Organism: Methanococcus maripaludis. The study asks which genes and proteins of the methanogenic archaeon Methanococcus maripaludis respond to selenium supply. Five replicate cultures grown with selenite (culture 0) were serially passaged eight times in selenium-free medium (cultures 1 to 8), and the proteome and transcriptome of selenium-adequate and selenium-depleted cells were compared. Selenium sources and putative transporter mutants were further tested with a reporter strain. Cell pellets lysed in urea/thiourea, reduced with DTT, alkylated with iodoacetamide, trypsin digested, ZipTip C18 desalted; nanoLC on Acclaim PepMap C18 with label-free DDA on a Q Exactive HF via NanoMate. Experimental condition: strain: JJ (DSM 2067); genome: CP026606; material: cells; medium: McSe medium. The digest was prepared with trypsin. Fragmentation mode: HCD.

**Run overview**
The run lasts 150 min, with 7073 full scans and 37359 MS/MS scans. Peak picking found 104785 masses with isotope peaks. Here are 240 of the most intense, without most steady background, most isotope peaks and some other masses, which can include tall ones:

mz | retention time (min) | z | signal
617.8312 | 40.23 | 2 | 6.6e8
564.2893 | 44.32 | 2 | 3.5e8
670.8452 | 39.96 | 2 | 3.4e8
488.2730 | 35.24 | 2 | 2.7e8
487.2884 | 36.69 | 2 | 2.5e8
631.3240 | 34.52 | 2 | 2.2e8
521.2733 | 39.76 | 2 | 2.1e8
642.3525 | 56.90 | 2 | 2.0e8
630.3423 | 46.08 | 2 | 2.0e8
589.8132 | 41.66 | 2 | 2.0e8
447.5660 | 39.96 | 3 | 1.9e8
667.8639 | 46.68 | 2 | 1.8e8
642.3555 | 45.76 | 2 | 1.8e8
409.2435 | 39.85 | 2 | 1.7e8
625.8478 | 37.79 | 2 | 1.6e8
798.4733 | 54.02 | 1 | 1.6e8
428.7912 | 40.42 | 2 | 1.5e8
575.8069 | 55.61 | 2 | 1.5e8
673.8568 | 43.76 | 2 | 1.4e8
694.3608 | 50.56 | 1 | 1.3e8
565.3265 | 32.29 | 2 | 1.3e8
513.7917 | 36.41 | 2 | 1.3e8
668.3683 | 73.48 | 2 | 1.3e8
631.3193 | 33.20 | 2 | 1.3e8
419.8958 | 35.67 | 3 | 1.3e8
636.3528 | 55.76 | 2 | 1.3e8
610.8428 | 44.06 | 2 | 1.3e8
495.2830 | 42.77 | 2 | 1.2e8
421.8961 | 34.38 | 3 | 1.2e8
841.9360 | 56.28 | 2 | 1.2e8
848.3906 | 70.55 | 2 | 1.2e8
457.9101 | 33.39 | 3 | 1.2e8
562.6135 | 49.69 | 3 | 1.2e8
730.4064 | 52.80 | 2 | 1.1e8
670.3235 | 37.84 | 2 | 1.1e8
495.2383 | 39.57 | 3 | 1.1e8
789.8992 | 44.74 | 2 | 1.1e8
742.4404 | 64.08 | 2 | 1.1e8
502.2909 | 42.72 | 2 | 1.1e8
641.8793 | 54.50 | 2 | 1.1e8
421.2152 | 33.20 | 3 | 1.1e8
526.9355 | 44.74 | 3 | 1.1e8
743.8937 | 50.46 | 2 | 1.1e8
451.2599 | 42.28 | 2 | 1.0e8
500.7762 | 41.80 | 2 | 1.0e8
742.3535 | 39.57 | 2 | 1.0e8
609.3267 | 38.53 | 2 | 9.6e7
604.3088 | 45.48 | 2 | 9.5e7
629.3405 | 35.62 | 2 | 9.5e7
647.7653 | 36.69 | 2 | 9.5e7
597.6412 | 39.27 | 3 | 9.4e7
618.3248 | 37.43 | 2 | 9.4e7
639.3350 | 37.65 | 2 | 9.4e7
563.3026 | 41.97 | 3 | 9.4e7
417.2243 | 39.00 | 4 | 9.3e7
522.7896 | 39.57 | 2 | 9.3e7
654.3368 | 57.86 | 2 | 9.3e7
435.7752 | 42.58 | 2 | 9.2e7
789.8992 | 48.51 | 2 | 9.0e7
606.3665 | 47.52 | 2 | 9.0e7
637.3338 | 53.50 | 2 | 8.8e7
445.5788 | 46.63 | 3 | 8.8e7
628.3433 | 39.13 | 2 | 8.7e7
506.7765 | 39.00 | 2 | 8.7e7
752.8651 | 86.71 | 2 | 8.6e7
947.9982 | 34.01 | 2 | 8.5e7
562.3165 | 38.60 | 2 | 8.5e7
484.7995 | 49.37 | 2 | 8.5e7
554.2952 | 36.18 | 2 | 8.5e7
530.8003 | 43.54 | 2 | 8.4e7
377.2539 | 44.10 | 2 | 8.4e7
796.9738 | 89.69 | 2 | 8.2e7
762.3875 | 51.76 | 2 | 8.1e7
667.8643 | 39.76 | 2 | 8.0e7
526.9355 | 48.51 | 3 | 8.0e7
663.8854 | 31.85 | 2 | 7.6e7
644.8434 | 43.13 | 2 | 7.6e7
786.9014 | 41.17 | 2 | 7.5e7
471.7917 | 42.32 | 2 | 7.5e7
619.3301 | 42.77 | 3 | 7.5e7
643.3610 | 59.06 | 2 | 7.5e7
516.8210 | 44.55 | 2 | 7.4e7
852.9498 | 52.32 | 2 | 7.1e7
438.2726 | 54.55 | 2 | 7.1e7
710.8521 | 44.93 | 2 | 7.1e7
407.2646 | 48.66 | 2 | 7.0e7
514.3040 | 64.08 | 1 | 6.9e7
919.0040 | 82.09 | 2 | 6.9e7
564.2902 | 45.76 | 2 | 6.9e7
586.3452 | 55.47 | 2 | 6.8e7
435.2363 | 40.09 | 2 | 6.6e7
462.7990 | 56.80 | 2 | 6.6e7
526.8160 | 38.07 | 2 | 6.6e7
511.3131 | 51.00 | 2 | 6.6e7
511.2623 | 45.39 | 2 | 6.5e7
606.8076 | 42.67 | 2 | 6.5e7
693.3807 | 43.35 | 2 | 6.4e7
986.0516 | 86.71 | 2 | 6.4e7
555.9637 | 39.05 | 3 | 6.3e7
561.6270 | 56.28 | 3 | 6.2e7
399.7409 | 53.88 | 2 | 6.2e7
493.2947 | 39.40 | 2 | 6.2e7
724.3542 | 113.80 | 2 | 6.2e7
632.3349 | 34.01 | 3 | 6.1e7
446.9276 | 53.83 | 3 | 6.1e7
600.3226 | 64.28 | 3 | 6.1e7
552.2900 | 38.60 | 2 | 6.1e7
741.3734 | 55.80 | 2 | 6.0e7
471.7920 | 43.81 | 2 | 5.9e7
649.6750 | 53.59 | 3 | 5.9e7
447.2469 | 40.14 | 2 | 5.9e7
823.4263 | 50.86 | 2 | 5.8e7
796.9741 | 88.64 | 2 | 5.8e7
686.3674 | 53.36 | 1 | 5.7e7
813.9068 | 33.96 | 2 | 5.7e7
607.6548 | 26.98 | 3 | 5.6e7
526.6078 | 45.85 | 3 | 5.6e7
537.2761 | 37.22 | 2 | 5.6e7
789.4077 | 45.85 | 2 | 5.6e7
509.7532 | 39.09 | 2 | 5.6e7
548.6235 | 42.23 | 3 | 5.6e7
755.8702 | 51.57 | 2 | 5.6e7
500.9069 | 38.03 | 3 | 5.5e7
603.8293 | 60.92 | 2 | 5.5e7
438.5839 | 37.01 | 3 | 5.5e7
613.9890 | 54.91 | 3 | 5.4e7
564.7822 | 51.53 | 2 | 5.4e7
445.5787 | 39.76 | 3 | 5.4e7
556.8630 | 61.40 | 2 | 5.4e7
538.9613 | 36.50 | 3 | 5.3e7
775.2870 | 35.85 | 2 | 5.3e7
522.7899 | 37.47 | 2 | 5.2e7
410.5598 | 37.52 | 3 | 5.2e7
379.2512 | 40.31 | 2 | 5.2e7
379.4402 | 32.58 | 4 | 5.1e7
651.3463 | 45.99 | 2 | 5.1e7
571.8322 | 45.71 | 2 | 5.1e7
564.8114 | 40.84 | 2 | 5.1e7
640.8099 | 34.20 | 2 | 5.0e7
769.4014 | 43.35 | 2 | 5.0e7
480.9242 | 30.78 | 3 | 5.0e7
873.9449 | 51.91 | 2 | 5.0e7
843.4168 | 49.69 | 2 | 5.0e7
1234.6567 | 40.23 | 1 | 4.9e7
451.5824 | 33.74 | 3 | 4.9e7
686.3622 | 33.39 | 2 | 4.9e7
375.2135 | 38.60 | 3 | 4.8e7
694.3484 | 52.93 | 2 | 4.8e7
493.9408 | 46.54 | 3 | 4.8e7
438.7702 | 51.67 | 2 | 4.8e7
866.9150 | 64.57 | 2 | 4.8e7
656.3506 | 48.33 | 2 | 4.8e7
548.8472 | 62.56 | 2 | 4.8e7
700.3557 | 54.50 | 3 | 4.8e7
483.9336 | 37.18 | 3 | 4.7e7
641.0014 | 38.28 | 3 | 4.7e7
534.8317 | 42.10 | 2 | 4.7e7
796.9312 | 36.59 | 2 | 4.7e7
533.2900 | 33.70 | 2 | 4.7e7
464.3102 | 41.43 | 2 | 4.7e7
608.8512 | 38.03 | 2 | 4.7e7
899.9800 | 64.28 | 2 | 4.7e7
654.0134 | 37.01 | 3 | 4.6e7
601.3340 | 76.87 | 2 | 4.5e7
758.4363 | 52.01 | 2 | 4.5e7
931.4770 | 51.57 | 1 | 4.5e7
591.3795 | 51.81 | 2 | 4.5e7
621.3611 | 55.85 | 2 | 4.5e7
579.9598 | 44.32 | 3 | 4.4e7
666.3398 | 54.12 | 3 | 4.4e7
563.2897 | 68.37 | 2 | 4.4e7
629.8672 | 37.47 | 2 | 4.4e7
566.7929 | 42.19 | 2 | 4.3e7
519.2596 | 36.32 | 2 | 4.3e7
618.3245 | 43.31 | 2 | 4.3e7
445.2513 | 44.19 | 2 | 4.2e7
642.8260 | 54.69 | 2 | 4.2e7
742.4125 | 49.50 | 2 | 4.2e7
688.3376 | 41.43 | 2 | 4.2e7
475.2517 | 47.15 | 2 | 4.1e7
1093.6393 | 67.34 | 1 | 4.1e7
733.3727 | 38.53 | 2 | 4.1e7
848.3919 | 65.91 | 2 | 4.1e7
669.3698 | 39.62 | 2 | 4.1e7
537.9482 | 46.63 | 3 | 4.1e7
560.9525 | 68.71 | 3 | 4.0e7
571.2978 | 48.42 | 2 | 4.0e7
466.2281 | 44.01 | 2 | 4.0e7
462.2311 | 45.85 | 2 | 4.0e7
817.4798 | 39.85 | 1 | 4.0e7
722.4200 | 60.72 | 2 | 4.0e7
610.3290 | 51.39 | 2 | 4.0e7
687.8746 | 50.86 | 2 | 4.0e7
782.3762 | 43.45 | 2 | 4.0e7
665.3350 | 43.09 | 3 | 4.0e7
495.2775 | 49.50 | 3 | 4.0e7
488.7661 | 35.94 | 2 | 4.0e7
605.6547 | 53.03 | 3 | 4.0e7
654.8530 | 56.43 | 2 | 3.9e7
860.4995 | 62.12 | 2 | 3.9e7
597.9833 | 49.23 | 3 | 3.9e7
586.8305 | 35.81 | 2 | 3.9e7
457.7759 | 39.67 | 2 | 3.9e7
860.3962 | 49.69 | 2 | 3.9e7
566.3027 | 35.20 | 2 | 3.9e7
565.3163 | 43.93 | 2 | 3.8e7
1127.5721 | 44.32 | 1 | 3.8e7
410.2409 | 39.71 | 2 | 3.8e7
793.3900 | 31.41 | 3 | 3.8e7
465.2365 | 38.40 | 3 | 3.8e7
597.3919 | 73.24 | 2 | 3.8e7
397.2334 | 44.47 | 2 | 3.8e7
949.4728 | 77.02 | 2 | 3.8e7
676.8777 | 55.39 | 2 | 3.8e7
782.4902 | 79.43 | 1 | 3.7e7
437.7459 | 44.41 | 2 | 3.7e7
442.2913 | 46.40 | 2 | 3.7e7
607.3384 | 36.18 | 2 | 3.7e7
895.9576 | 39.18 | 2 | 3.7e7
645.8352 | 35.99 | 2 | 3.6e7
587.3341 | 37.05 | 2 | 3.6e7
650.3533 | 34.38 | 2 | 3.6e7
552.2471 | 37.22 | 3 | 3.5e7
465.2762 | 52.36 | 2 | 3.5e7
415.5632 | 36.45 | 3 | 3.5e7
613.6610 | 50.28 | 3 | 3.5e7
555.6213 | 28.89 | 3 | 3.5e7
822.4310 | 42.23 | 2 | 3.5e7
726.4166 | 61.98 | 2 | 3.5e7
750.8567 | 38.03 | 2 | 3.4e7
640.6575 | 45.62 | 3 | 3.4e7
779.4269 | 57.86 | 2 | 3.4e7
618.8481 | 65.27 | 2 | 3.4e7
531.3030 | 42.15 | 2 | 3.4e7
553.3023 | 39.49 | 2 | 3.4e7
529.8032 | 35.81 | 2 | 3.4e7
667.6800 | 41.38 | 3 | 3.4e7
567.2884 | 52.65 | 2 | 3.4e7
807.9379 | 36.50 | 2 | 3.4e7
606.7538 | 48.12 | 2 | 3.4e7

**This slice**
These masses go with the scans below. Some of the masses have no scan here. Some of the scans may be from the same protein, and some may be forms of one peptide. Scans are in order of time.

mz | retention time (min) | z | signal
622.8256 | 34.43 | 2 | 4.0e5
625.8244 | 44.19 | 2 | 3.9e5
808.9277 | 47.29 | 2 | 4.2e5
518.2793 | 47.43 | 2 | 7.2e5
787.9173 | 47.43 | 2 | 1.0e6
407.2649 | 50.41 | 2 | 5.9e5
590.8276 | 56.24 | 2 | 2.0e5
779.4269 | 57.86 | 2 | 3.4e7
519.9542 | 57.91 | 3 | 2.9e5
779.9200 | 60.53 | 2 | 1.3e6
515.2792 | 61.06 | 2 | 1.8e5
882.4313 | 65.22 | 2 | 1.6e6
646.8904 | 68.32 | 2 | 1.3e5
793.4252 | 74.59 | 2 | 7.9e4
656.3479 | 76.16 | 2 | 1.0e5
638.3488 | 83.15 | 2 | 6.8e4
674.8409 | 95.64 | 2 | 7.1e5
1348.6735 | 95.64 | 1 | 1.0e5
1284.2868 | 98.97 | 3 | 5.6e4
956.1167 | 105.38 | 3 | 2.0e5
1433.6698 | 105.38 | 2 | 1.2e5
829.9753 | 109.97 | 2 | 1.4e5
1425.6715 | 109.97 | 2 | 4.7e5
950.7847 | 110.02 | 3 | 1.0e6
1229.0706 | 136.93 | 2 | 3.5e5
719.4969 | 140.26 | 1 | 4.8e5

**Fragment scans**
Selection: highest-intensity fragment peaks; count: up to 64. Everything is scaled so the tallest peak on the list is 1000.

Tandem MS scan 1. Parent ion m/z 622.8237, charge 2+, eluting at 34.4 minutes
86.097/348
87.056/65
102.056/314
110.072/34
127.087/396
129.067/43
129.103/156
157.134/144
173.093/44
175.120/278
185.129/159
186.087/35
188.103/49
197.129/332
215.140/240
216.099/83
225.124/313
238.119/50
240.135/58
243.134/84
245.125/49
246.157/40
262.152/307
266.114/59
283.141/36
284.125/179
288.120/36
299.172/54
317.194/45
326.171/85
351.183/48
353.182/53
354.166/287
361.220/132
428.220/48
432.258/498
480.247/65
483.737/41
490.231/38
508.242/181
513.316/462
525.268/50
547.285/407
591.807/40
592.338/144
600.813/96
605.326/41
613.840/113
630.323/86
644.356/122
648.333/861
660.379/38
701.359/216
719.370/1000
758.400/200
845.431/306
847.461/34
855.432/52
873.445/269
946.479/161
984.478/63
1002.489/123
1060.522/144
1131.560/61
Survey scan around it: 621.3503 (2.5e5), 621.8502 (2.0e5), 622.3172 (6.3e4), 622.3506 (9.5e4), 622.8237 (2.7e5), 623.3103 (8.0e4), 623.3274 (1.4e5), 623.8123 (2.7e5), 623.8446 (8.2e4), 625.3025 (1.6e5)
Assignments: 175.12 y1 +R, 246.16 y2 +A, 317.19 y3 +A, 513.32 y5 +PV, 644.36 y6 +M, 758.40 y7 +N, 845.43 y8 +S, 946.48 y9 +T, 1060.52 y10 +N, 1131.56 y11 +A, 185.13 b2 +IA, 299.17 b3 +N, 157.13 a2, 86.10 Imm-L/I, 87.06 Imm-N
Candidates, best first:
1. IANTSNMPVAAR	fairly high
Protein: A-type ATP synthase subunit A (atpA, Q6LYE7)

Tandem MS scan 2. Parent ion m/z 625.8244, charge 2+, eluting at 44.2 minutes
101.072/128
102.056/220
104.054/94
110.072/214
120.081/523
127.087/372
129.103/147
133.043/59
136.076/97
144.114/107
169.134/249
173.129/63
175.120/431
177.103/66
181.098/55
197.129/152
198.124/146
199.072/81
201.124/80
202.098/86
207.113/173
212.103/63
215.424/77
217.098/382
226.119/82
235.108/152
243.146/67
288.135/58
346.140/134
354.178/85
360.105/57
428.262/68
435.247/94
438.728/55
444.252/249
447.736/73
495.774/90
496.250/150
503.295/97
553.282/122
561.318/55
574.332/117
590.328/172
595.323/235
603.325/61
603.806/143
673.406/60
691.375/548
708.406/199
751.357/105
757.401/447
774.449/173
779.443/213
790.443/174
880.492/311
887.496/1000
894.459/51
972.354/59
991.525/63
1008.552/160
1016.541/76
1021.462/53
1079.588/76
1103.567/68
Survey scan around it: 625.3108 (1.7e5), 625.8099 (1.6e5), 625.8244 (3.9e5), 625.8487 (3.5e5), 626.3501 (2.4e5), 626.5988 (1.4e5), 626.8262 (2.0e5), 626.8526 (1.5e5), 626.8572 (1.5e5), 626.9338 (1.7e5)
Assignments: 175.12 y1 +R, 503.30 y4 +NTL, 590.33 y5 +S, 691.38 y6 +T, 790.44 y7 +V, 887.50 y8 +P, 444.25 y8^2, 1016.54 y9 +E, 1103.57 y10 +S, 235.11 b2 +FS, 435.25 y8-18^2, 217.10 b2-18, 346.14 b3-18, 207.11 a2, 169.13 internal PV-28, 173.13 internal VT-28, 197.13 internal PV, 201.12 internal VT, 102.06 Imm-E, 120.08 Imm-F
Candidates, best first:
1. FSEPVTSNTLR	high
Protein: A-type ATP synthase subunit A (atpA, Q6LYE7)

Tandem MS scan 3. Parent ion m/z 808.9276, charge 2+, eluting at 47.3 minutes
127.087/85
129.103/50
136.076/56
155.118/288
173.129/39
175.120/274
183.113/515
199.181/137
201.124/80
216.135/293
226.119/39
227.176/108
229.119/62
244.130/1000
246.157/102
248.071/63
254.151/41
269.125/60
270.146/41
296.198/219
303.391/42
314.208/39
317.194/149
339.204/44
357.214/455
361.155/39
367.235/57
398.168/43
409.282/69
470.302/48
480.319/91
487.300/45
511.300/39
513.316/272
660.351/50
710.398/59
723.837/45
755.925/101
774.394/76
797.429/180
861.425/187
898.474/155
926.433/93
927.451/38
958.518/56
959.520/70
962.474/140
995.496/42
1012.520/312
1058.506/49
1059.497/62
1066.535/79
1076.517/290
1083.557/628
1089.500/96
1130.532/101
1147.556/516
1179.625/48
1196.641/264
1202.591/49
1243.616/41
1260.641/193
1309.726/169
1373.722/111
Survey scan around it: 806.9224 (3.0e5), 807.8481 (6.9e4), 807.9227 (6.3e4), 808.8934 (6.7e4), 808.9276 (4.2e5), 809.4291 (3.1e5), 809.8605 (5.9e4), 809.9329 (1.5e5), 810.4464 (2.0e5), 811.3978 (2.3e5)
Relative to scan 1, this peptide measures about 372.21 Da heavier. Shared peaks include scan 1's y1, y2, y3 and y5.
Assignments: 175.12 y1 +R, 246.16 y2 +A, 317.19 y3 +A, 513.32 y5 +PV, 660.35 y6 +M(+15.99), 774.39 y7 +N, 861.43 y8 +S, 962.47 y9 +T, 1076.52 y10 +N, 1147.56 y11 +A, 1260.64 y12 +I, 1373.72 y13 +L, 244.13 b2 +(+43.01)-TV, 357.21 b3 +L, 470.30 b4 +I, 710.40 y7-64, 797.43 y8-64, 898.47 y9-64, 1012.52 y10-64, 1058.51 y10-18, 1059.50 y10-17, 1083.56 y11-64, 1130.53 y11-17, 1196.64 y12-64, 1243.62 y12-17, 1309.73 y13-64, 226.12 b2-18, 339.20 b3-18, 216.14 a2, 199.18 internal LI-28, 227.18 internal LI
Candidates, best first:
1. (+43.01)-TVLIANTSNM(+15.99)PVAAR	medium
Protein: A-type ATP synthase subunit A (atpA, Q6LYE7), if the peptide is right

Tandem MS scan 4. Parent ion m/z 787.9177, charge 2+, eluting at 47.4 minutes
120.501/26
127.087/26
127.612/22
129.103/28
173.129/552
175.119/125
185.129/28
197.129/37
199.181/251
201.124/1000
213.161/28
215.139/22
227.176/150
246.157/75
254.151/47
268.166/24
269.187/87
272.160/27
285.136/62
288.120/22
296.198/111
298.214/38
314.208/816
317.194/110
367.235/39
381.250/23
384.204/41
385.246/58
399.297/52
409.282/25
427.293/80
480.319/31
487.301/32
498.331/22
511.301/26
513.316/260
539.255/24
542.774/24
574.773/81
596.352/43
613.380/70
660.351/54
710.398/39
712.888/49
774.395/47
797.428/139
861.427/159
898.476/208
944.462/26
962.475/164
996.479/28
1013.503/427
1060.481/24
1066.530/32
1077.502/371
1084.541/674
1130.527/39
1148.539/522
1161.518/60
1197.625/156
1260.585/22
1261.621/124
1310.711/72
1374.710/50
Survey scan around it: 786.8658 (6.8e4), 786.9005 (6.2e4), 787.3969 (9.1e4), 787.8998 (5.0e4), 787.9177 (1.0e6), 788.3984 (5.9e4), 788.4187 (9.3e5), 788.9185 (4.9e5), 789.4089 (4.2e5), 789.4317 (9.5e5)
Against scan 1, this peptide measures about 330.19 Da heavier. Recurring here: that scan's y1, y2, y3 and y5.
Assignments: 175.12 y1 +R, 246.16 y2 +A, 317.19 y3 +A, 513.32 y5 +PV, 660.35 y6 +M(+15.99), 774.40 y7 +N, 861.43 y8 +S, 962.48 y9 +T, 1077.50 y10 +N(+0.98), 539.26 y10^2, 1148.54 y11 +A, 574.77 y11^2, 1261.62 y12 +I, 1374.71 y13 +L, 201.12 b2 +TV, 314.21 b3 +L, 427.29 b4 +I, 498.33 b5 +A, 596.35 y6-64, 710.40 y7-64, 797.43 y8-64, 898.48 y9-64, 944.46 y9-18, 1013.50 y10-64, 1060.48 y10-17, 1084.54 y11-64, 1130.53 y11-18, 542.77 y11-64^2, 1197.63 y12-64, 1310.71 y13-64, 296.20 b3-18, 409.28 b4-18, 480.32 b5-18, 173.13 a2, 399.30 a4, 185.13 internal IA, 197.13 internal PV, 199.18 internal LI-28, 213.16 internal VL, 227.18 internal LI, 268.17 internal PVA, 288.12 internal AN(+0.98)T, 298.21 internal LIA
Candidates, best first:
1. TVLIAN(+0.98)TSNM(+15.99)PVAAR	high
Protein: A-type ATP synthase subunit A (atpA, Q6LYE7)

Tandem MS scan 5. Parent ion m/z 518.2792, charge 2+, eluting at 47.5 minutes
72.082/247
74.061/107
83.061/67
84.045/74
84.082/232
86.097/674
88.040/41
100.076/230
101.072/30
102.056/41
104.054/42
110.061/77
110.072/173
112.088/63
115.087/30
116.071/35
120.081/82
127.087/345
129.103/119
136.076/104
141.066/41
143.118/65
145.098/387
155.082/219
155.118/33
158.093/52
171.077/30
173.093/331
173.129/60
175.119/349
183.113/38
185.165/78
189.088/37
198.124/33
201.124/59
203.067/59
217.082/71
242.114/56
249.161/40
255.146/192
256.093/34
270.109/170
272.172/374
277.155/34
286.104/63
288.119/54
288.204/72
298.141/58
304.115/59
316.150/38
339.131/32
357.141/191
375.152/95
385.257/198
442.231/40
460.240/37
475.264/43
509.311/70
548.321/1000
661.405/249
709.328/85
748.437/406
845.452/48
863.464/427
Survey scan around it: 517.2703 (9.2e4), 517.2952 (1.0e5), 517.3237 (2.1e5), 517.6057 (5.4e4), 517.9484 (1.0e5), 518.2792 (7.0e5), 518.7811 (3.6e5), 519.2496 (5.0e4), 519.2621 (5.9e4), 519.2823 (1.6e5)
Assignments: 175.12 y1 +R, 272.17 y2 +P, 385.26 y3 +I, 548.32 y4 +Y, 661.41 y5 +I, 748.44 y6 +S, 863.46 y7 +D, 173.09 b2 +AT, 288.12 b3 +D, 375.15 b4 +S, 158.09 y1-17, 255.15 y2-17, 845.45 y7-18, 155.08 b2-18, 270.11 b3-18, 357.14 b4-18, 145.10 a2, 173.13 internal SI-28, 183.11 internal SI-18, 189.09 internal TD-28, 201.12 internal SI, 203.07 internal DS, 217.08 internal TD, 249.16 internal IY-28, 277.16 internal IY, 286.10 internal TDS-18, 298.14 internal DSI-18, 304.12 internal TDS, 316.15 internal DSI, 74.06 Imm-T, 86.10 Imm-L/I, 88.04 Imm-D, 112.09 Imm-R-17, 136.08 Imm-Y
Candidates, best first:
1. ATDSIYIPR	high
Protein: A-type ATP synthase subunit A (atpA, Q6LYE7)

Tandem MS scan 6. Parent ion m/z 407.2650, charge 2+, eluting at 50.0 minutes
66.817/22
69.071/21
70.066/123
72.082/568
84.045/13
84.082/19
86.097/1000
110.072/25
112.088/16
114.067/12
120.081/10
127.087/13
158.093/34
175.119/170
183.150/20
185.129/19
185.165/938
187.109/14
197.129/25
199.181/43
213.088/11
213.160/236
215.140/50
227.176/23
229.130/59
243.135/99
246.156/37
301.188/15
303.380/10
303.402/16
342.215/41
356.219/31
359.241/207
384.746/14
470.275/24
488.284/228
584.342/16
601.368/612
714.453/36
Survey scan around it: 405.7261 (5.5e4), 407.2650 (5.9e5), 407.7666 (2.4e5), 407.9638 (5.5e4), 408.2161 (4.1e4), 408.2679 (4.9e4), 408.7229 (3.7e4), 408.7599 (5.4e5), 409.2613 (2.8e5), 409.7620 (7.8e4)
Assignments: 175.12 y1 +R, 246.16 y2 +A, 359.24 y3 +I, 488.28 y4 +E, 601.37 y5 +L, 301.19 y5^2, 714.45 y6 +I, 213.16 b2 +VI, 158.09 y1-17, 229.13 y2-17, 342.22 y3-17, 470.28 y4-18, 584.34 y5-17, 185.17 a2, 185.13 internal IA, 199.18 internal IL-28, 215.14 internal LE-28, 227.18 internal IL, 243.14 internal LE, 356.22 internal ILE, 72.08 Imm-V, 84.05 Imm-E-18, 86.10 Imm-L/I, 112.09 Imm-R-17
Candidates, best first:
1. VILEIAR	high
Protein: A-type ATP synthase subunit A (atpA, Q6LYE7)

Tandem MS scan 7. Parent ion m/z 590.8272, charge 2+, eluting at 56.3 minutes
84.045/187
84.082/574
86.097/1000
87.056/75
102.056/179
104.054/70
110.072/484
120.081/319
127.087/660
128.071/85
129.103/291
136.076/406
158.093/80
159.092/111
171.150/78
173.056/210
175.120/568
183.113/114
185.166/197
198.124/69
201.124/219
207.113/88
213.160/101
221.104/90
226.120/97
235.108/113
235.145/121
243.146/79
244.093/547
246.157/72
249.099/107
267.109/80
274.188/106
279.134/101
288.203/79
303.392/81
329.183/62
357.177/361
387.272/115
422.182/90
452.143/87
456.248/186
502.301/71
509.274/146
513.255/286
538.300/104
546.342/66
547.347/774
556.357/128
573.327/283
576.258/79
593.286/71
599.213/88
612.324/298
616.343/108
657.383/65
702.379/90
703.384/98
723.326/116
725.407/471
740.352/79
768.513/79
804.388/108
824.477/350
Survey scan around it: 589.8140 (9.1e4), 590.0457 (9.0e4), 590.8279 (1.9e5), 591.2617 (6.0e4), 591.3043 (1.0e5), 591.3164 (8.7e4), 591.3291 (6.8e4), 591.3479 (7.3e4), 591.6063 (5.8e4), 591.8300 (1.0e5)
Assignments: 175.12 y1 +R, 513.26 y5, 612.32 y6 +V, 824.48 y8 +VL, 173.06 b1 +(+43.01)-E, 244.09 b2 +A, 357.18 b3 +L, 456.25 b4 +V, 158.09 y1-17, 329.18 a3, 84.05 Imm-E-18, 86.10 Imm-L/I, 102.06 Imm-E, 110.07 Imm-H
Candidates, best first:
1. (+43.01)-EALVLVGHGSR	fairly high
Protein: Sirohydrochlorin cobaltochelatase (cbiX, P61819)

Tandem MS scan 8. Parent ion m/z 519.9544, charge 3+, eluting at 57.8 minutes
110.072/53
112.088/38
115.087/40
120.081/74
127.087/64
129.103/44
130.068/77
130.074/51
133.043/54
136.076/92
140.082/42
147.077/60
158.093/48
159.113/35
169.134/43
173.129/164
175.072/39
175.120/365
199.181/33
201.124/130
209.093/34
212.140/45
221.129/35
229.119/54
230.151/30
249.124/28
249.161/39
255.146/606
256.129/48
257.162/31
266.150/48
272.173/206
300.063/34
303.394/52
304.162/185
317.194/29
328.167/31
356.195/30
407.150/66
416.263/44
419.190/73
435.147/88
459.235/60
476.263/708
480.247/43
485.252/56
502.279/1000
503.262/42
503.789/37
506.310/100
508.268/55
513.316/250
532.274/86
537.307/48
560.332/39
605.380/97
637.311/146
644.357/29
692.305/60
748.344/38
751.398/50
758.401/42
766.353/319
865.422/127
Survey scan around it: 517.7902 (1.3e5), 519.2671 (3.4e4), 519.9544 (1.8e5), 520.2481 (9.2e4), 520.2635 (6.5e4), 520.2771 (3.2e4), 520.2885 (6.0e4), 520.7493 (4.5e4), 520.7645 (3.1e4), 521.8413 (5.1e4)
Relative to scan 1, this peptide measures about 313.21 Da heavier. Recurring here: that scan's y1, y3, y5, y6 and y7.
Assignments: 175.12 y1 +R, 317.19 y3 +AA, 416.26 y4 +V, 513.32 y5 +P, 257.16 y5^2, 644.36 y6 +M, 758.40 y7 +N, 201.12 b2 +TV, 158.09 y1-17, 173.13 a2, 112.09 Imm-R-17
Candidates, best first:
1. TVLIANTSNMPVAAR	high
Protein: A-type ATP synthase subunit A (atpA, Q6LYE7)

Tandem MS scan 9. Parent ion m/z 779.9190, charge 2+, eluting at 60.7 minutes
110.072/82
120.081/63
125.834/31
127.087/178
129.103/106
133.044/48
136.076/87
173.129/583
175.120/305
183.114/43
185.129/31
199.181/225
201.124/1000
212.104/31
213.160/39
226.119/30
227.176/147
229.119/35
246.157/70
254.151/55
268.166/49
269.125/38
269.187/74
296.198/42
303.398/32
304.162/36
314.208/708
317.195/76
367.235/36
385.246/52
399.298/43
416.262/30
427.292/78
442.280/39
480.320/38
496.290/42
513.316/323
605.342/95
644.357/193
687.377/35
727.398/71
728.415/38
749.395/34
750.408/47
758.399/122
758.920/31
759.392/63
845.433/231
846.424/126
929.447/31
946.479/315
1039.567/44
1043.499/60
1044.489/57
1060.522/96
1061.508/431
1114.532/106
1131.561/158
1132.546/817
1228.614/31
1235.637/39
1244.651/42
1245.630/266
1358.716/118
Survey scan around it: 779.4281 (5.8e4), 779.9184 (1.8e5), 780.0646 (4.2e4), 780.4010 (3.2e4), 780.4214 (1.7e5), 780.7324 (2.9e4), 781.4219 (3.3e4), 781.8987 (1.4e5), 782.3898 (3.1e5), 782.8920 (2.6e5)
Compared with scan 8, this peptide measures about 0.98 Da heavier. The peaks in common include scan 8's b2, y1, y3, y4, y5, y6 and y7.
Assignments: 175.12 y1 +R, 246.16 y2 +A, 317.20 y3 +A, 416.26 y4 +V, 513.32 y5 +P, 644.36 y6 +M, 758.40 y7 +N, 845.43 y8 +S, 946.48 y9 +T, 1061.51 y10 +N(+0.98), 1132.55 y11 +A, 1245.63 y12 +I, 1358.72 y13 +L, 201.12 b2 +TV, 314.21 b3 +L, 427.29 b4 +I, 496.29 y5-17, 929.45 y9-17, 1043.50 y10-18, 1044.49 y10-17, 1114.53 y11-18, 1228.61 y12-17, 183.11 b2-18, 296.20 b3-18, 480.32 b5-18, 173.13 a2, 399.30 a4, 185.13 internal IA, 199.18 internal LI-28, 213.16 internal VL, 227.18 internal LI, 268.17 internal PVA
Candidates, best first:
1. TVLIAN(+0.98)TSNMPVAAR	high
Protein: A-type ATP synthase subunit A (atpA, Q6LYE7)

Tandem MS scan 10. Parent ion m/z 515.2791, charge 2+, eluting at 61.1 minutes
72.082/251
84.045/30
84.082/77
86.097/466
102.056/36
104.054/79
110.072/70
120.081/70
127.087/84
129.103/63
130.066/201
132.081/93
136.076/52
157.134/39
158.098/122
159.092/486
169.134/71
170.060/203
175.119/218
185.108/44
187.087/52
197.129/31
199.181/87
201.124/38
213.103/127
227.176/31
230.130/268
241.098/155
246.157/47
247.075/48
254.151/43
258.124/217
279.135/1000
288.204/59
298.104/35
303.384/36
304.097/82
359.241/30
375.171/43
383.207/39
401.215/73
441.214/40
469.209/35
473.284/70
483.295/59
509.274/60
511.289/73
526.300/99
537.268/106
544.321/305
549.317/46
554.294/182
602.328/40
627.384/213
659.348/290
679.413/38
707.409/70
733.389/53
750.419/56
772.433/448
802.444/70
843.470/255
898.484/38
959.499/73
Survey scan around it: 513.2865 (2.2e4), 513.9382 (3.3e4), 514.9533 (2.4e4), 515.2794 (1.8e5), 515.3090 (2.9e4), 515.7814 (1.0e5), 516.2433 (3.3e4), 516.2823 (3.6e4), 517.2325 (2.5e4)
Assignments: 175.12 y1 +R, 246.16 y2 +A, 359.24 y3 +L, 473.28 y4 +N, 544.32 y5 +A, 659.35 y6 +D, 772.43 y7 +L, 843.47 y8 +A, 258.12 b2 +WA, 230.13 a2, 86.10 Imm-L/I, 159.09 Imm-W
Candidates, best first:
1. WALDANLAR	high
Protein: A-type ATP synthase subunit A (atpA, Q6LYE7)

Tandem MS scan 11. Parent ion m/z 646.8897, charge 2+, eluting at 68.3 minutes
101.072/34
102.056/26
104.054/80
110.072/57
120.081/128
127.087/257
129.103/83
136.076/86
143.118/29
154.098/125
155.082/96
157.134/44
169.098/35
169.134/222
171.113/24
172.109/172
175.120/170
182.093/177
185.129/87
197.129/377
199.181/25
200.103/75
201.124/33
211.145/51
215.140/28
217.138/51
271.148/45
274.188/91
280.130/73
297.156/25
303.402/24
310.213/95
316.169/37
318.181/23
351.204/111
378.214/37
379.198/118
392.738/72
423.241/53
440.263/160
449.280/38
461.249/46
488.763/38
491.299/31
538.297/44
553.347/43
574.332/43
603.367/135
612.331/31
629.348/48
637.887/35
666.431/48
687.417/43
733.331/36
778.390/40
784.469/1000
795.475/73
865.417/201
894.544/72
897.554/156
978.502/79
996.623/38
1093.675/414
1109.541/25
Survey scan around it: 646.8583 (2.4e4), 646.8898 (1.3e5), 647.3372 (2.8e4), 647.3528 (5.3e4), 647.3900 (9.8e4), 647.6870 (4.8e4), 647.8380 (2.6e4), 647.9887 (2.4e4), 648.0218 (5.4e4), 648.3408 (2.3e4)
Assignments: 175.12 y1 +R, 461.25 y4 +TGQ, 574.33 y5 +I, 687.42 y6 +L, 784.47 y7 +P, 392.74 y7^2, 897.55 y8 +I, 449.28 y8^2, 996.62 y9 +V, 1093.68 y10 +P, 200.10 b2 +QA, 297.16 b3 +P, 182.09 b2-18, 280.13 b3-17, 378.21 b4-18, 379.20 b4-17, 491.30 b5-18, 101.07 a1, 172.11 a2, 637.89 precursor-18^2, 169.10 internal AP, 169.13 internal PV-28, 197.13 internal PV, 211.15 internal IP, 215.14 internal IT, 310.21 internal PVI
Candidates, best first:
1. QAPVIPLITGQR	high
Protein: A-type ATP synthase subunit A (atpA, Q6LYE7)

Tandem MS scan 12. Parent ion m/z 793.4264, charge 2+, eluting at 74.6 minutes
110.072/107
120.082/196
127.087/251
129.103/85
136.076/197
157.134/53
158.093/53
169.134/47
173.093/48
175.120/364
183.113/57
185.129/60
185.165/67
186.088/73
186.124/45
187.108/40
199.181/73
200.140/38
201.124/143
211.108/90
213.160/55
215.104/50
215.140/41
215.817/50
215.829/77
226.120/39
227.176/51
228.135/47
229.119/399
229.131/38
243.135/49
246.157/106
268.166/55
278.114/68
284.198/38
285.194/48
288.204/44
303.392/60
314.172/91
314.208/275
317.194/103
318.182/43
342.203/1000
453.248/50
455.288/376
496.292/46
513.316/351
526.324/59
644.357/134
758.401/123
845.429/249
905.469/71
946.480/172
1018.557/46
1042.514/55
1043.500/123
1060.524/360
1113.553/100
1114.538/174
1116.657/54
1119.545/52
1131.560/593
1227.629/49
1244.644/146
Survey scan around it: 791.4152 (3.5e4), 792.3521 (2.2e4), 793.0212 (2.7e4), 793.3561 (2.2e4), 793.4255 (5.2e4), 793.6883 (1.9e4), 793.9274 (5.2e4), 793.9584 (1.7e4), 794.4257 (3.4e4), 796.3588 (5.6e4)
Relative to scan 8, the neutral mass is about 28.00 Da heavier. Shared peaks include scan 8's y1, y3, y5, y6 and y7. Shifted by that mass: that scan's b2 to 229.12.
Assignments: 175.12 y1 +R, 246.16 y2 +A, 317.19 y3 +A, 513.32 y5 +PV, 644.36 y6 +M, 758.40 y7 +N, 845.43 y8 +S, 946.48 y9 +T, 1060.52 y10 +N, 1131.56 y11 +A, 1244.64 y12 +I, 229.12 b2 +(+27.99)-TV, 342.20 b3 +L, 455.29 b4 +I, 526.32 b5 +A, 158.09 y1-17, 229.13 y2-17, 496.29 y5-17, 1042.51 y10-18, 1043.50 y10-17, 1113.55 y11-18, 1114.54 y11-17, 1227.63 y12-17, 211.11 b2-18, 201.12 a2, 314.21 a3, 157.13 internal IA-28, 185.13 internal IA, 185.17 internal VL-28, 186.09 internal AN, 199.18 internal LI-28, 213.16 internal VL, 227.18 internal LI, 268.17 internal PVA
Candidates, best first:
1. (+27.99)-TVLIANTSNMPVAAR	fairly high
Protein: A-type ATP synthase subunit A (atpA, Q6LYE7)

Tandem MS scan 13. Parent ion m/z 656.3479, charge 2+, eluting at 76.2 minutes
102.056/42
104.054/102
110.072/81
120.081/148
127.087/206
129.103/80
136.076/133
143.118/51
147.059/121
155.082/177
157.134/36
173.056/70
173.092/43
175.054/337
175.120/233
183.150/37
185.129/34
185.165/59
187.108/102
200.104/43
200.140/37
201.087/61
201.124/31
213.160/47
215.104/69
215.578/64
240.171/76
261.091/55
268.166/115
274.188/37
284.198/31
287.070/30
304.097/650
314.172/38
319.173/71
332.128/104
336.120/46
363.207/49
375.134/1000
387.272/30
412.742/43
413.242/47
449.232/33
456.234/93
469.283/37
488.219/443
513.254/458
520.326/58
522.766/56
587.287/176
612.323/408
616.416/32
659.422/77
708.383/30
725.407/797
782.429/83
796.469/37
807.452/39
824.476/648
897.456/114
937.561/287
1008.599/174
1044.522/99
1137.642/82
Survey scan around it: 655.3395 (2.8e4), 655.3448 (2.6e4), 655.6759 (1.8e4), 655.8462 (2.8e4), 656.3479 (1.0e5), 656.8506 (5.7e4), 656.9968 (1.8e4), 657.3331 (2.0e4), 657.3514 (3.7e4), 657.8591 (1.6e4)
Relative to scan 7, the neutral mass is about 131.04 Da heavier. The peaks in common include that scan's y1, y5, y6 and y8. Shifted by that mass: scan 7's b1 to 304.10 (b2 here), b2 to 375.13 (b3 here), b3 to 488.22 (b4 here), b4 to 587.29 (b5 here).
Assignments: 175.12 y1 +R, 319.17 y3 +GS, 456.23 y4 +H, 513.25 y5 +G, 612.32 y6 +V, 725.41 y7 +L, 363.21 y7^2, 824.48 y8 +V, 412.74 y8^2, 937.56 y9 +L, 469.28 y9^2, 1008.60 y10 +A, 1137.64 y11 +E, 175.05 b1 +(+43.01)-M, 304.10 b2 +E, 375.13 b3 +A, 488.22 b4 +L, 587.29 b5 +V, 708.38 y7-17, 807.45 y8-17, 147.06 a1, 157.13 internal AL-28, 173.09 internal EA-28, 185.13 internal AL, 185.17 internal LV-28, 201.09 internal EA, 213.16 internal LV, 284.20 internal ALV, 314.17 internal EAL, 413.24 internal EALV, 102.06 Imm-E, 104.05 Imm-M, 110.07 Imm-H
Candidates, best first:
1. (+43.01)-MEALVLVGHGSR	fairly high
Protein: Sirohydrochlorin cobaltochelatase (cbiX, P61819)

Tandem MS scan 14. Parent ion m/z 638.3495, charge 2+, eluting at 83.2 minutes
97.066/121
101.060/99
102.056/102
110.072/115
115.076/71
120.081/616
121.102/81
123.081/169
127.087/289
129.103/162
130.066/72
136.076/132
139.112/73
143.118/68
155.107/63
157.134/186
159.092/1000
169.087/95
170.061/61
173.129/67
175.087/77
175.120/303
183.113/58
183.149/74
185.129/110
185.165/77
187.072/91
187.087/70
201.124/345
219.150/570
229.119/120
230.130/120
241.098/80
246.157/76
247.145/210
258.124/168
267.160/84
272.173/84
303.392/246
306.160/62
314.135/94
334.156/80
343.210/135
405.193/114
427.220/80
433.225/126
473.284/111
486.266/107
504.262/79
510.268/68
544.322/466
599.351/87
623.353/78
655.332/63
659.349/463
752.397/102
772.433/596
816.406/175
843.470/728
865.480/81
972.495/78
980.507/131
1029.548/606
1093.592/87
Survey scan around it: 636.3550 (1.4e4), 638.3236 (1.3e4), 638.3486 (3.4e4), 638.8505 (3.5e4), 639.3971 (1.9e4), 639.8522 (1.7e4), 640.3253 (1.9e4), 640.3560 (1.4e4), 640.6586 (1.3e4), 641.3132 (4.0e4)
Against scan 10, the neutral mass is about 246.14 Da heavier. The peaks in common include that scan's y1, y2, y4, y5, y6, y7 and y8. Moved by the same mass: that scan's b2 to 504.26 (b4 here).
Assignments: 175.12 y1 +R, 246.16 y2 +A, 473.28 y4 +NL, 544.32 y5 +A, 659.35 y6 +D, 772.43 y7 +L, 843.47 y8 +A, 1029.55 y9 +W, 247.15 b2 +VF, 433.23 b3 +W, 504.26 b4 +A, 219.15 a2, 157.13 internal AL-28, 185.13 internal AL, 187.07 internal DA, 201.12 internal LD-28, 229.12 internal LD, 230.13 internal WA-28, 258.12 internal WA, 306.16 internal FW-28, 334.16 internal FW, 405.19 internal FWA, 120.08 Imm-F, 159.09 Imm-W
Candidates, best first:
1. VFWALDANLAR	high
Protein: A-type ATP synthase subunit A (atpA, Q6LYE7)

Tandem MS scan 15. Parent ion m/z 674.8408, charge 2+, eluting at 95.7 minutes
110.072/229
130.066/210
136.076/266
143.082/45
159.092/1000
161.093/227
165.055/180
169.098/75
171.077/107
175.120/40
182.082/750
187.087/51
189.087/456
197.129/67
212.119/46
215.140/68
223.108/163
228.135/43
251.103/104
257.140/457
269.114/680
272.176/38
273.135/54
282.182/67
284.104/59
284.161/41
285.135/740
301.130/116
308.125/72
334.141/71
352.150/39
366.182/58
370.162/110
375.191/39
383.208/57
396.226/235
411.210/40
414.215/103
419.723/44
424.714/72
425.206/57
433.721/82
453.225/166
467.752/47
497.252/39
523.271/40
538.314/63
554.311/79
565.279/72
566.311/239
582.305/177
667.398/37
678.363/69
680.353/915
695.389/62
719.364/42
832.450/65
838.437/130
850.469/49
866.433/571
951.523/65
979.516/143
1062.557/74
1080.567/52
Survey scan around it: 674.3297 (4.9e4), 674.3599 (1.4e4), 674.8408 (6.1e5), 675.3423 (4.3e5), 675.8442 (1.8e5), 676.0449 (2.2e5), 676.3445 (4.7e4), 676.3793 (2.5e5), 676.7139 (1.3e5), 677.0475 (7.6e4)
Assignments: 182.08 y1 +Y, 269.11 y2 +S, 370.16 y3 +T, 285.14 b2 +HF, 453.23 b4 +PA, 566.31 b5 +I, 680.35 b6 +N, 866.43 b7 +W, 433.72 b7^2, 979.52 b8 +L, 1080.57 b9 +T, 251.10 y2-18, 352.15 y3-18, 424.71 b7-18^2, 425.21 b7-17^2, 1062.56 b9-18, 257.14 a2, 538.31 a5, 838.44 a7, 951.52 a8, 161.09 internal TS-28, 169.10 internal PA, 171.08 internal TS-18, 189.09 internal TS, 197.13 internal LT-18, 215.14 internal LT, 228.14 internal IN, 273.14 internal NW-28, 282.18 internal PAI, 301.13 internal NW, 396.23 internal PAIN, 414.22 internal INW, 582.31 internal PAINW, 695.39 internal PAINWL, 110.07 Imm-H, 136.08 Imm-Y, 159.09 Imm-W
Candidates, best first:
1. HFPAINWLTSY	high
Protein: A-type ATP synthase subunit A (atpA, Q6LYE7)

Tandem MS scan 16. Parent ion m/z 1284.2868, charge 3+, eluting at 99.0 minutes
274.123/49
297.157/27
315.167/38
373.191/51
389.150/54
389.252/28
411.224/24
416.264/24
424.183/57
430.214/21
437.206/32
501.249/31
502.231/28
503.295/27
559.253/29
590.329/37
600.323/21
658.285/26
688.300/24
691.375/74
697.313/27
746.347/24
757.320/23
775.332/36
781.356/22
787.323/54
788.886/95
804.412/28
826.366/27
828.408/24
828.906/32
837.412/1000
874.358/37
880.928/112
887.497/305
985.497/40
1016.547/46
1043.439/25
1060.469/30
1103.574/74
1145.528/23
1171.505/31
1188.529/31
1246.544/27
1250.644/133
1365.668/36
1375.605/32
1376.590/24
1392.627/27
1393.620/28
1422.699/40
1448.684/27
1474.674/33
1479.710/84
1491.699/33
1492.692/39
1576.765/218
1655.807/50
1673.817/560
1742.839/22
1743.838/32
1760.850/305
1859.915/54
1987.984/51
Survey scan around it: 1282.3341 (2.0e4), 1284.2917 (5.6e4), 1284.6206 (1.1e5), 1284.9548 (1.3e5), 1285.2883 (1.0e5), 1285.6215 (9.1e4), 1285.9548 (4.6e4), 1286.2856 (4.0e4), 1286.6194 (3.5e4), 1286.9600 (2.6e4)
Compared with scan 2, the neutral mass is about 2600.20 Da heavier. The peaks in common include that scan's y4, y5, y6, y8, y9 and y10.
Assignments: 389.25 y3 +TLR, 503.30 y4 +N, 590.33 y5 +S, 691.38 y6 +T, 887.50 y8 +PV, 1016.55 y9 +E, 1103.57 y10 +S, 1250.64 y11 +F, 1365.67 y12 +D, 1422.70 y13 +G, 1479.71 y14 +G, 1576.77 y15 +P, 788.89 y15^2, 1673.82 y16 +P, 837.41 y16^2, 1760.85 y17 +S, 880.93 y17^2, 1859.92 y18 +V, 1987.98 y20 +GA, 389.15 b3 +VEC(+57.02), 502.23 b4 +L, 559.25 b5 +G, 775.33 b7 +SE, 1060.47 b9 +NK(+43.01), 1188.53 b10 +Q, 1392.63 b12 +GF, 1491.70 b13 +V, 746.35 b13^2, 826.37 b14^2 +C(+57.02), 1655.81 y16-18, 828.41 y16-18^2, 828.91 y16-17^2, 1742.84 y17-18, 1743.84 y17-17, 757.32 b7-18, 1171.51 b10-17, 1375.61 b12-17, 688.30 b12-17^2, 1474.67 b13-17, 274.12 internal C(+57.02)L, 315.17 internal GAVS, 373.19 internal VC(+57.02)I, 424.18 internal PPGGD, 430.21 internal C(+57.02)IVG, 1393.62 b12 M+1, 1492.69 b13 M+1
Candidates, best first:
1. VEC(+57.02)LGSENK(+43.01)QGFVC(+57.02)IVGAVSPPGGDFSEPVTSNTLR	fairly high
Protein: A-type ATP synthase subunit A (atpA, Q6LYE7)

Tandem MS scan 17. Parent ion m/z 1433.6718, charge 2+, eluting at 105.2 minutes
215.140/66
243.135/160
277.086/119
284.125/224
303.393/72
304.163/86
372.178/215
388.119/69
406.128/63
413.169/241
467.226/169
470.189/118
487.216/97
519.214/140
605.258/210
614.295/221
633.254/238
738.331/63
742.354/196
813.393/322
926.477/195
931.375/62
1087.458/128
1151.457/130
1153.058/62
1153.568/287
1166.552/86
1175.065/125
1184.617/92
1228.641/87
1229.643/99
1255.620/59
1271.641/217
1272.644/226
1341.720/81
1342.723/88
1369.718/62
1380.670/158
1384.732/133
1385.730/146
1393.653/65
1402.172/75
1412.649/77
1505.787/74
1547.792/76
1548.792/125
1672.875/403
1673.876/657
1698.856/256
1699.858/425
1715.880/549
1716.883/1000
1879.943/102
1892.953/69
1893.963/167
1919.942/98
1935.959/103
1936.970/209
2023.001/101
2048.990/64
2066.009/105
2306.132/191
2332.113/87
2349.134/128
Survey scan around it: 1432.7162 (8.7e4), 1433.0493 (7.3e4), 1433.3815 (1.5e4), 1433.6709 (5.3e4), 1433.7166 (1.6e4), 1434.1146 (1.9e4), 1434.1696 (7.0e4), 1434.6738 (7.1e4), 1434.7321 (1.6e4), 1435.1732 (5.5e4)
Assignments: 304.16 y2 +ER, 467.23 y3 +Y, 614.30 y4 +F, 742.35 y5 +Q, 813.39 y6 +A, 926.48 y7 +L, 1184.62 y9 +SK(+43.01), 1271.64 y10 +S, 1384.73 y11 +L, 1547.79 y12 +Y, 1715.88 y14 +PA, 1935.96 y16 +GY, 243.14 b2 +LE, 372.18 b3 +E, 519.21 b4 +M(+15.99), 931.38 b8, 1151.46 b10 +GY, 1698.86 y14-17, 738.33 b7-64, 1087.46 b10-64, 215.14 a2, 284.13 internal PGE, 388.12 internal EEM(+15.99)-18, 406.13 internal EEM(+15.99), 413.17 internal PGEE, 470.19 internal PGEEG, 633.25 internal PGEEGY, 1272.64 y10 M+1, 1385.73 y11 M+1, 1548.79 y12 M+1, 1699.86 y14-17 M+1, 1716.88 y14 M+1, 1936.97 y16 M+1
Candidates, best first:
1. LEEM(+15.99)PGEEGYPAYLSSK(+43.01)LAQFYER	fairly high
Protein: A-type ATP synthase subunit A (atpA, Q6LYE7)

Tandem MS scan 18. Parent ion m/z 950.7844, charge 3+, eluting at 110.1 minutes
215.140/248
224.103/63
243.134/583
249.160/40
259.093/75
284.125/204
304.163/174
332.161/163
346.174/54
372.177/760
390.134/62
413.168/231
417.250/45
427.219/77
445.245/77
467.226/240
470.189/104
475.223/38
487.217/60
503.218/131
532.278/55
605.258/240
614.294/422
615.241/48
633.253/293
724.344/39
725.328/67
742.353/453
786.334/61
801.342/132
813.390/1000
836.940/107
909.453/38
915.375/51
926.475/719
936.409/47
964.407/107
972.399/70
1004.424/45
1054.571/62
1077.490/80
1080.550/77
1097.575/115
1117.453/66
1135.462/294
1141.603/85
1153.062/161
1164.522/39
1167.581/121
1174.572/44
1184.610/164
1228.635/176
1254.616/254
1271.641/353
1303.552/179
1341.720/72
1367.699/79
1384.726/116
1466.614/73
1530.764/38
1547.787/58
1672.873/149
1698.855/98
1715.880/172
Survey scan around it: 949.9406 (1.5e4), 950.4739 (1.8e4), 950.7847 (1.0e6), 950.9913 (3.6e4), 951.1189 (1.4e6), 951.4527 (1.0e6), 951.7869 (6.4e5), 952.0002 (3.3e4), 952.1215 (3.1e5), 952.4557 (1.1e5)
Relative to scan 17, this peptide measures about 16.00 Da lighter. Shared peaks include scan 17's y5, y6, y7, y9, y10, y11, y12 and y14. Moved by the same mass: scan 17's b4 to 503.22, b8 to 915.38, b10 to 1135.46.
Assignments: 304.16 y2 +ER, 467.23 y3 +Y, 614.29 y4 +F, 742.35 y5 +Q, 813.39 y6 +A, 926.48 y7 +L, 1097.58 y8 +K(+43.01), 1184.61 y9 +S, 1271.64 y10 +S, 1384.73 y11 +L, 1547.79 y12 +Y, 1715.88 y14 +PA, 1174.57 y20^2, 243.13 b2 +LE, 372.18 b3 +E, 503.22 b4 +M, 786.33 b7 +PGE, 915.38 b8 +E, 972.40 b9 +G, 1135.46 b10 +Y, 1303.55 b12 +PA, 1466.61 b13 +Y, 724.34 y5-18, 725.33 y5-17, 909.45 y7-17, 1080.55 y8-17, 1167.58 y9-17, 1254.62 y10-17, 1367.70 y11-17, 1530.76 y12-17, 1698.86 y14-17, 1117.45 b10-18, 215.14 a2, 475.22 a4, 259.09 internal EE, 284.13 internal PGE, 332.16 internal YPA, 346.17 internal SSK(+43.01), 390.13 internal EEM, 413.17 internal PGEE, 445.25 internal PAYL, 470.19 internal PGEEG, 532.28 internal PAYLS, 633.25 internal PGEEGY
Candidates, best first:
1. LEEMPGEEGYPAYLSSK(+43.01)LAQFYER	fairly high
Protein: A-type ATP synthase subunit A (atpA, Q6LYE7)

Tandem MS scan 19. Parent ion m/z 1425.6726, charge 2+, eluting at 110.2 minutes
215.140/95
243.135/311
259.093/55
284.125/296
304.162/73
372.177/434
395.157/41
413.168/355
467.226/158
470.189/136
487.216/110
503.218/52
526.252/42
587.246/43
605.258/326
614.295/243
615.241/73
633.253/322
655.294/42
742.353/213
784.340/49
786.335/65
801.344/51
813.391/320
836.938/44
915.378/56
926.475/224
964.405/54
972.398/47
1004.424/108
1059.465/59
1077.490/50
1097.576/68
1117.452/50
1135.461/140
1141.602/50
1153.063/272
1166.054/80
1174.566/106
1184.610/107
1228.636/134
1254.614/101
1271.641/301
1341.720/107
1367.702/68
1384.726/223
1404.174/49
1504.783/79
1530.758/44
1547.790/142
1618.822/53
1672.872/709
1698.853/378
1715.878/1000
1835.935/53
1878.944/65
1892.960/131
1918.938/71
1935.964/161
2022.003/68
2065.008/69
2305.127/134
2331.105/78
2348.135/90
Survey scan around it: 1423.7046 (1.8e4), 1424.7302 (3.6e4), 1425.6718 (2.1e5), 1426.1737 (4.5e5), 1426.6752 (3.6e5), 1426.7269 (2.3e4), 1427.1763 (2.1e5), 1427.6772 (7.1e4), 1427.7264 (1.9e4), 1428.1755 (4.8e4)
Same neutral mass as scan 18, in a different charge state and at about the same time. Shared peaks include that scan's y7, y8, y9, y10, y11, y12, y14 and y20^2.
Assignments: 304.16 y2 +ER, 467.23 y3 +Y, 614.30 y4 +F, 742.35 y5 +Q, 813.39 y6 +A, 926.48 y7 +L, 1097.58 y8 +K(+43.01), 1184.61 y9 +S, 1271.64 y10 +S, 1384.73 y11 +L, 1547.79 y12 +Y, 1618.82 y13 +A, 1715.88 y14 +P, 1878.94 y15 +Y, 1935.96 y16 +G, 2065.01 y17 +E, 2348.14 y20 +PGE, 1174.57 y20^2, 243.14 b2 +LE, 372.18 b3 +E, 503.22 b4 +M, 786.34 b7 +PGE, 915.38 b8 +E, 972.40 b9 +G, 1135.46 b10 +Y, 1254.61 y10-17, 1367.70 y11-17, 1530.76 y12-17, 1698.85 y14-17, 1918.94 y16-17, 2331.11 y20-17, 1166.05 y20-17^2, 1117.45 b10-18, 215.14 a2, 259.09 internal EE, 284.13 internal PGE, 413.17 internal PGEE, 470.19 internal PGEEG, 633.25 internal PGEEGY
Candidates, best first:
1. LEEMPGEEGYPAYLSSK(+43.01)LAQFYER	fairly high
Protein: A-type ATP synthase subunit A (atpA, Q6LYE7)

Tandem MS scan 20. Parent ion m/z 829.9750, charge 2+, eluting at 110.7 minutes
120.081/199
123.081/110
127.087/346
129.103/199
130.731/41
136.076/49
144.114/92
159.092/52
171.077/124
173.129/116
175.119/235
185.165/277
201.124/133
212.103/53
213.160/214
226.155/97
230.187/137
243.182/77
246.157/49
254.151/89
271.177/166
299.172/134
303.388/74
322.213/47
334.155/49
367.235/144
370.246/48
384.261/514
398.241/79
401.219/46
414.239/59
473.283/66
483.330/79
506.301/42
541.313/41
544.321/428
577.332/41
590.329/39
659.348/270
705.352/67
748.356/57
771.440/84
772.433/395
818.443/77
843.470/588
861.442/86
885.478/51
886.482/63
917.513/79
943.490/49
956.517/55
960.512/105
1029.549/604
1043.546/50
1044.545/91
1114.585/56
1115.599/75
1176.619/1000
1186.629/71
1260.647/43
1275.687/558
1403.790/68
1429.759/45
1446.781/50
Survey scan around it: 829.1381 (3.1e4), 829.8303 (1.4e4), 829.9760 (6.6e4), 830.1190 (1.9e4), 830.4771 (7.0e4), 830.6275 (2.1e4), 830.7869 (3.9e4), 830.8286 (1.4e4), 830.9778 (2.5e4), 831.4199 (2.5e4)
Compared with scan 14, the neutral mass is about 383.25 Da heavier. The peaks in common include that scan's y1, y2, y4, y5, y6, y7, y8 and y9.
Assignments: 175.12 y1 +R, 246.16 y2 +A, 473.28 y4 +NL, 544.32 y5 +A, 659.35 y6 +D, 772.43 y7 +L, 843.47 y8 +A, 1029.55 y9 +W, 1176.62 y10 +F, 1275.69 y11 +V, 1446.78 y12 +K(+43.01), 213.16 b2 +IV, 384.26 b3 +K(+43.01), 483.33 b4 +V, 1429.76 y12-17, 367.24 b3-17, 185.17 a2, 243.18 internal VK(+43.01)-28, 271.18 internal VK(+43.01), 299.17 internal ANL, 334.16 internal FW, 370.25 internal VK(+43.01)V, 120.08 Imm-F, 159.09 Imm-W
Candidates, best first:
1. IVK(+43.01)VFWALDANLAR	fairly high
Protein: A-type ATP synthase subunit A (atpA, Q6LYE7)

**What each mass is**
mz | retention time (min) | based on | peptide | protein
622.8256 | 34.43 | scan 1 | IANTSNMPVAAR | atpA
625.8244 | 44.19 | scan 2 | FSEPVTSNTLR | atpA
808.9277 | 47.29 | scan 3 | (+43.01)-TVLIANTSNM(+15.99)PVAAR (uncertain) | atpA, if the peptide is right
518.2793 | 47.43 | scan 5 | ATDSIYIPR | atpA
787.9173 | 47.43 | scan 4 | TVLIAN(+0.98)TSNM(+15.99)PVAAR | atpA
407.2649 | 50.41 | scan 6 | VILEIAR | atpA
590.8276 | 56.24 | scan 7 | (+43.01)-EALVLVGHGSR | cbiX
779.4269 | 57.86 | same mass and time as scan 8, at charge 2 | TVLIANTSNMPVAAR | atpA
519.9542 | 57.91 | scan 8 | TVLIANTSNMPVAAR | atpA
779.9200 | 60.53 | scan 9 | TVLIAN(+0.98)TSNMPVAAR | atpA
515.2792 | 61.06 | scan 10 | WALDANLAR | atpA
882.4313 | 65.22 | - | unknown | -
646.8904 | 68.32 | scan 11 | QAPVIPLITGQR | atpA
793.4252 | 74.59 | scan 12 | (+27.99)-TVLIANTSNMPVAAR | atpA
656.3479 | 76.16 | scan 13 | (+43.01)-MEALVLVGHGSR | cbiX
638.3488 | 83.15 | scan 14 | VFWALDANLAR | atpA
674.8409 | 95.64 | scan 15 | HFPAINWLTSY | atpA
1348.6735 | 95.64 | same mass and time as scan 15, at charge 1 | HFPAINWLTSY | atpA
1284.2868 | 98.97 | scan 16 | VEC(+57.02)LGSENK(+43.01)QGFVC(+57.02)IVGAVSPPGGDFSEPVTSNTLR | atpA
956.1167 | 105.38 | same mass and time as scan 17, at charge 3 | LEEM(+15.99)PGEEGYPAYLSSK(+43.01)LAQFYER | atpA
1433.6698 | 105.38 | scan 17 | LEEM(+15.99)PGEEGYPAYLSSK(+43.01)LAQFYER | atpA
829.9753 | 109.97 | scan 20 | IVK(+43.01)VFWALDANLAR | atpA
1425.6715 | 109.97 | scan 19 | LEEMPGEEGYPAYLSSK(+43.01)LAQFYER | atpA
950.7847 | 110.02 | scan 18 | LEEMPGEEGYPAYLSSK(+43.01)LAQFYER | atpA
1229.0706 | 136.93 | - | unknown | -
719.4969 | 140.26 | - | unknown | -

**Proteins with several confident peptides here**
- Scans 1, 2, 4, 5, 6, 8, 9, 10, 11, 12, 14, 15, 16, 17, 18, 19 and 20: 12 peptides of A-type ATP synthase subunit A (atpA, Q6LYE7). These scans cover residues 97-105, 203-214, 289-303, 345-368, 372-421, 424-434 and 488-494 of its 586 residues. Scan 3 may belong here too.
- Scans 7 and 13: 2 peptides of Sirohydrochlorin cobaltochelatase (cbiX, P61819). These scans cover residues 1-12 of its 144 residues.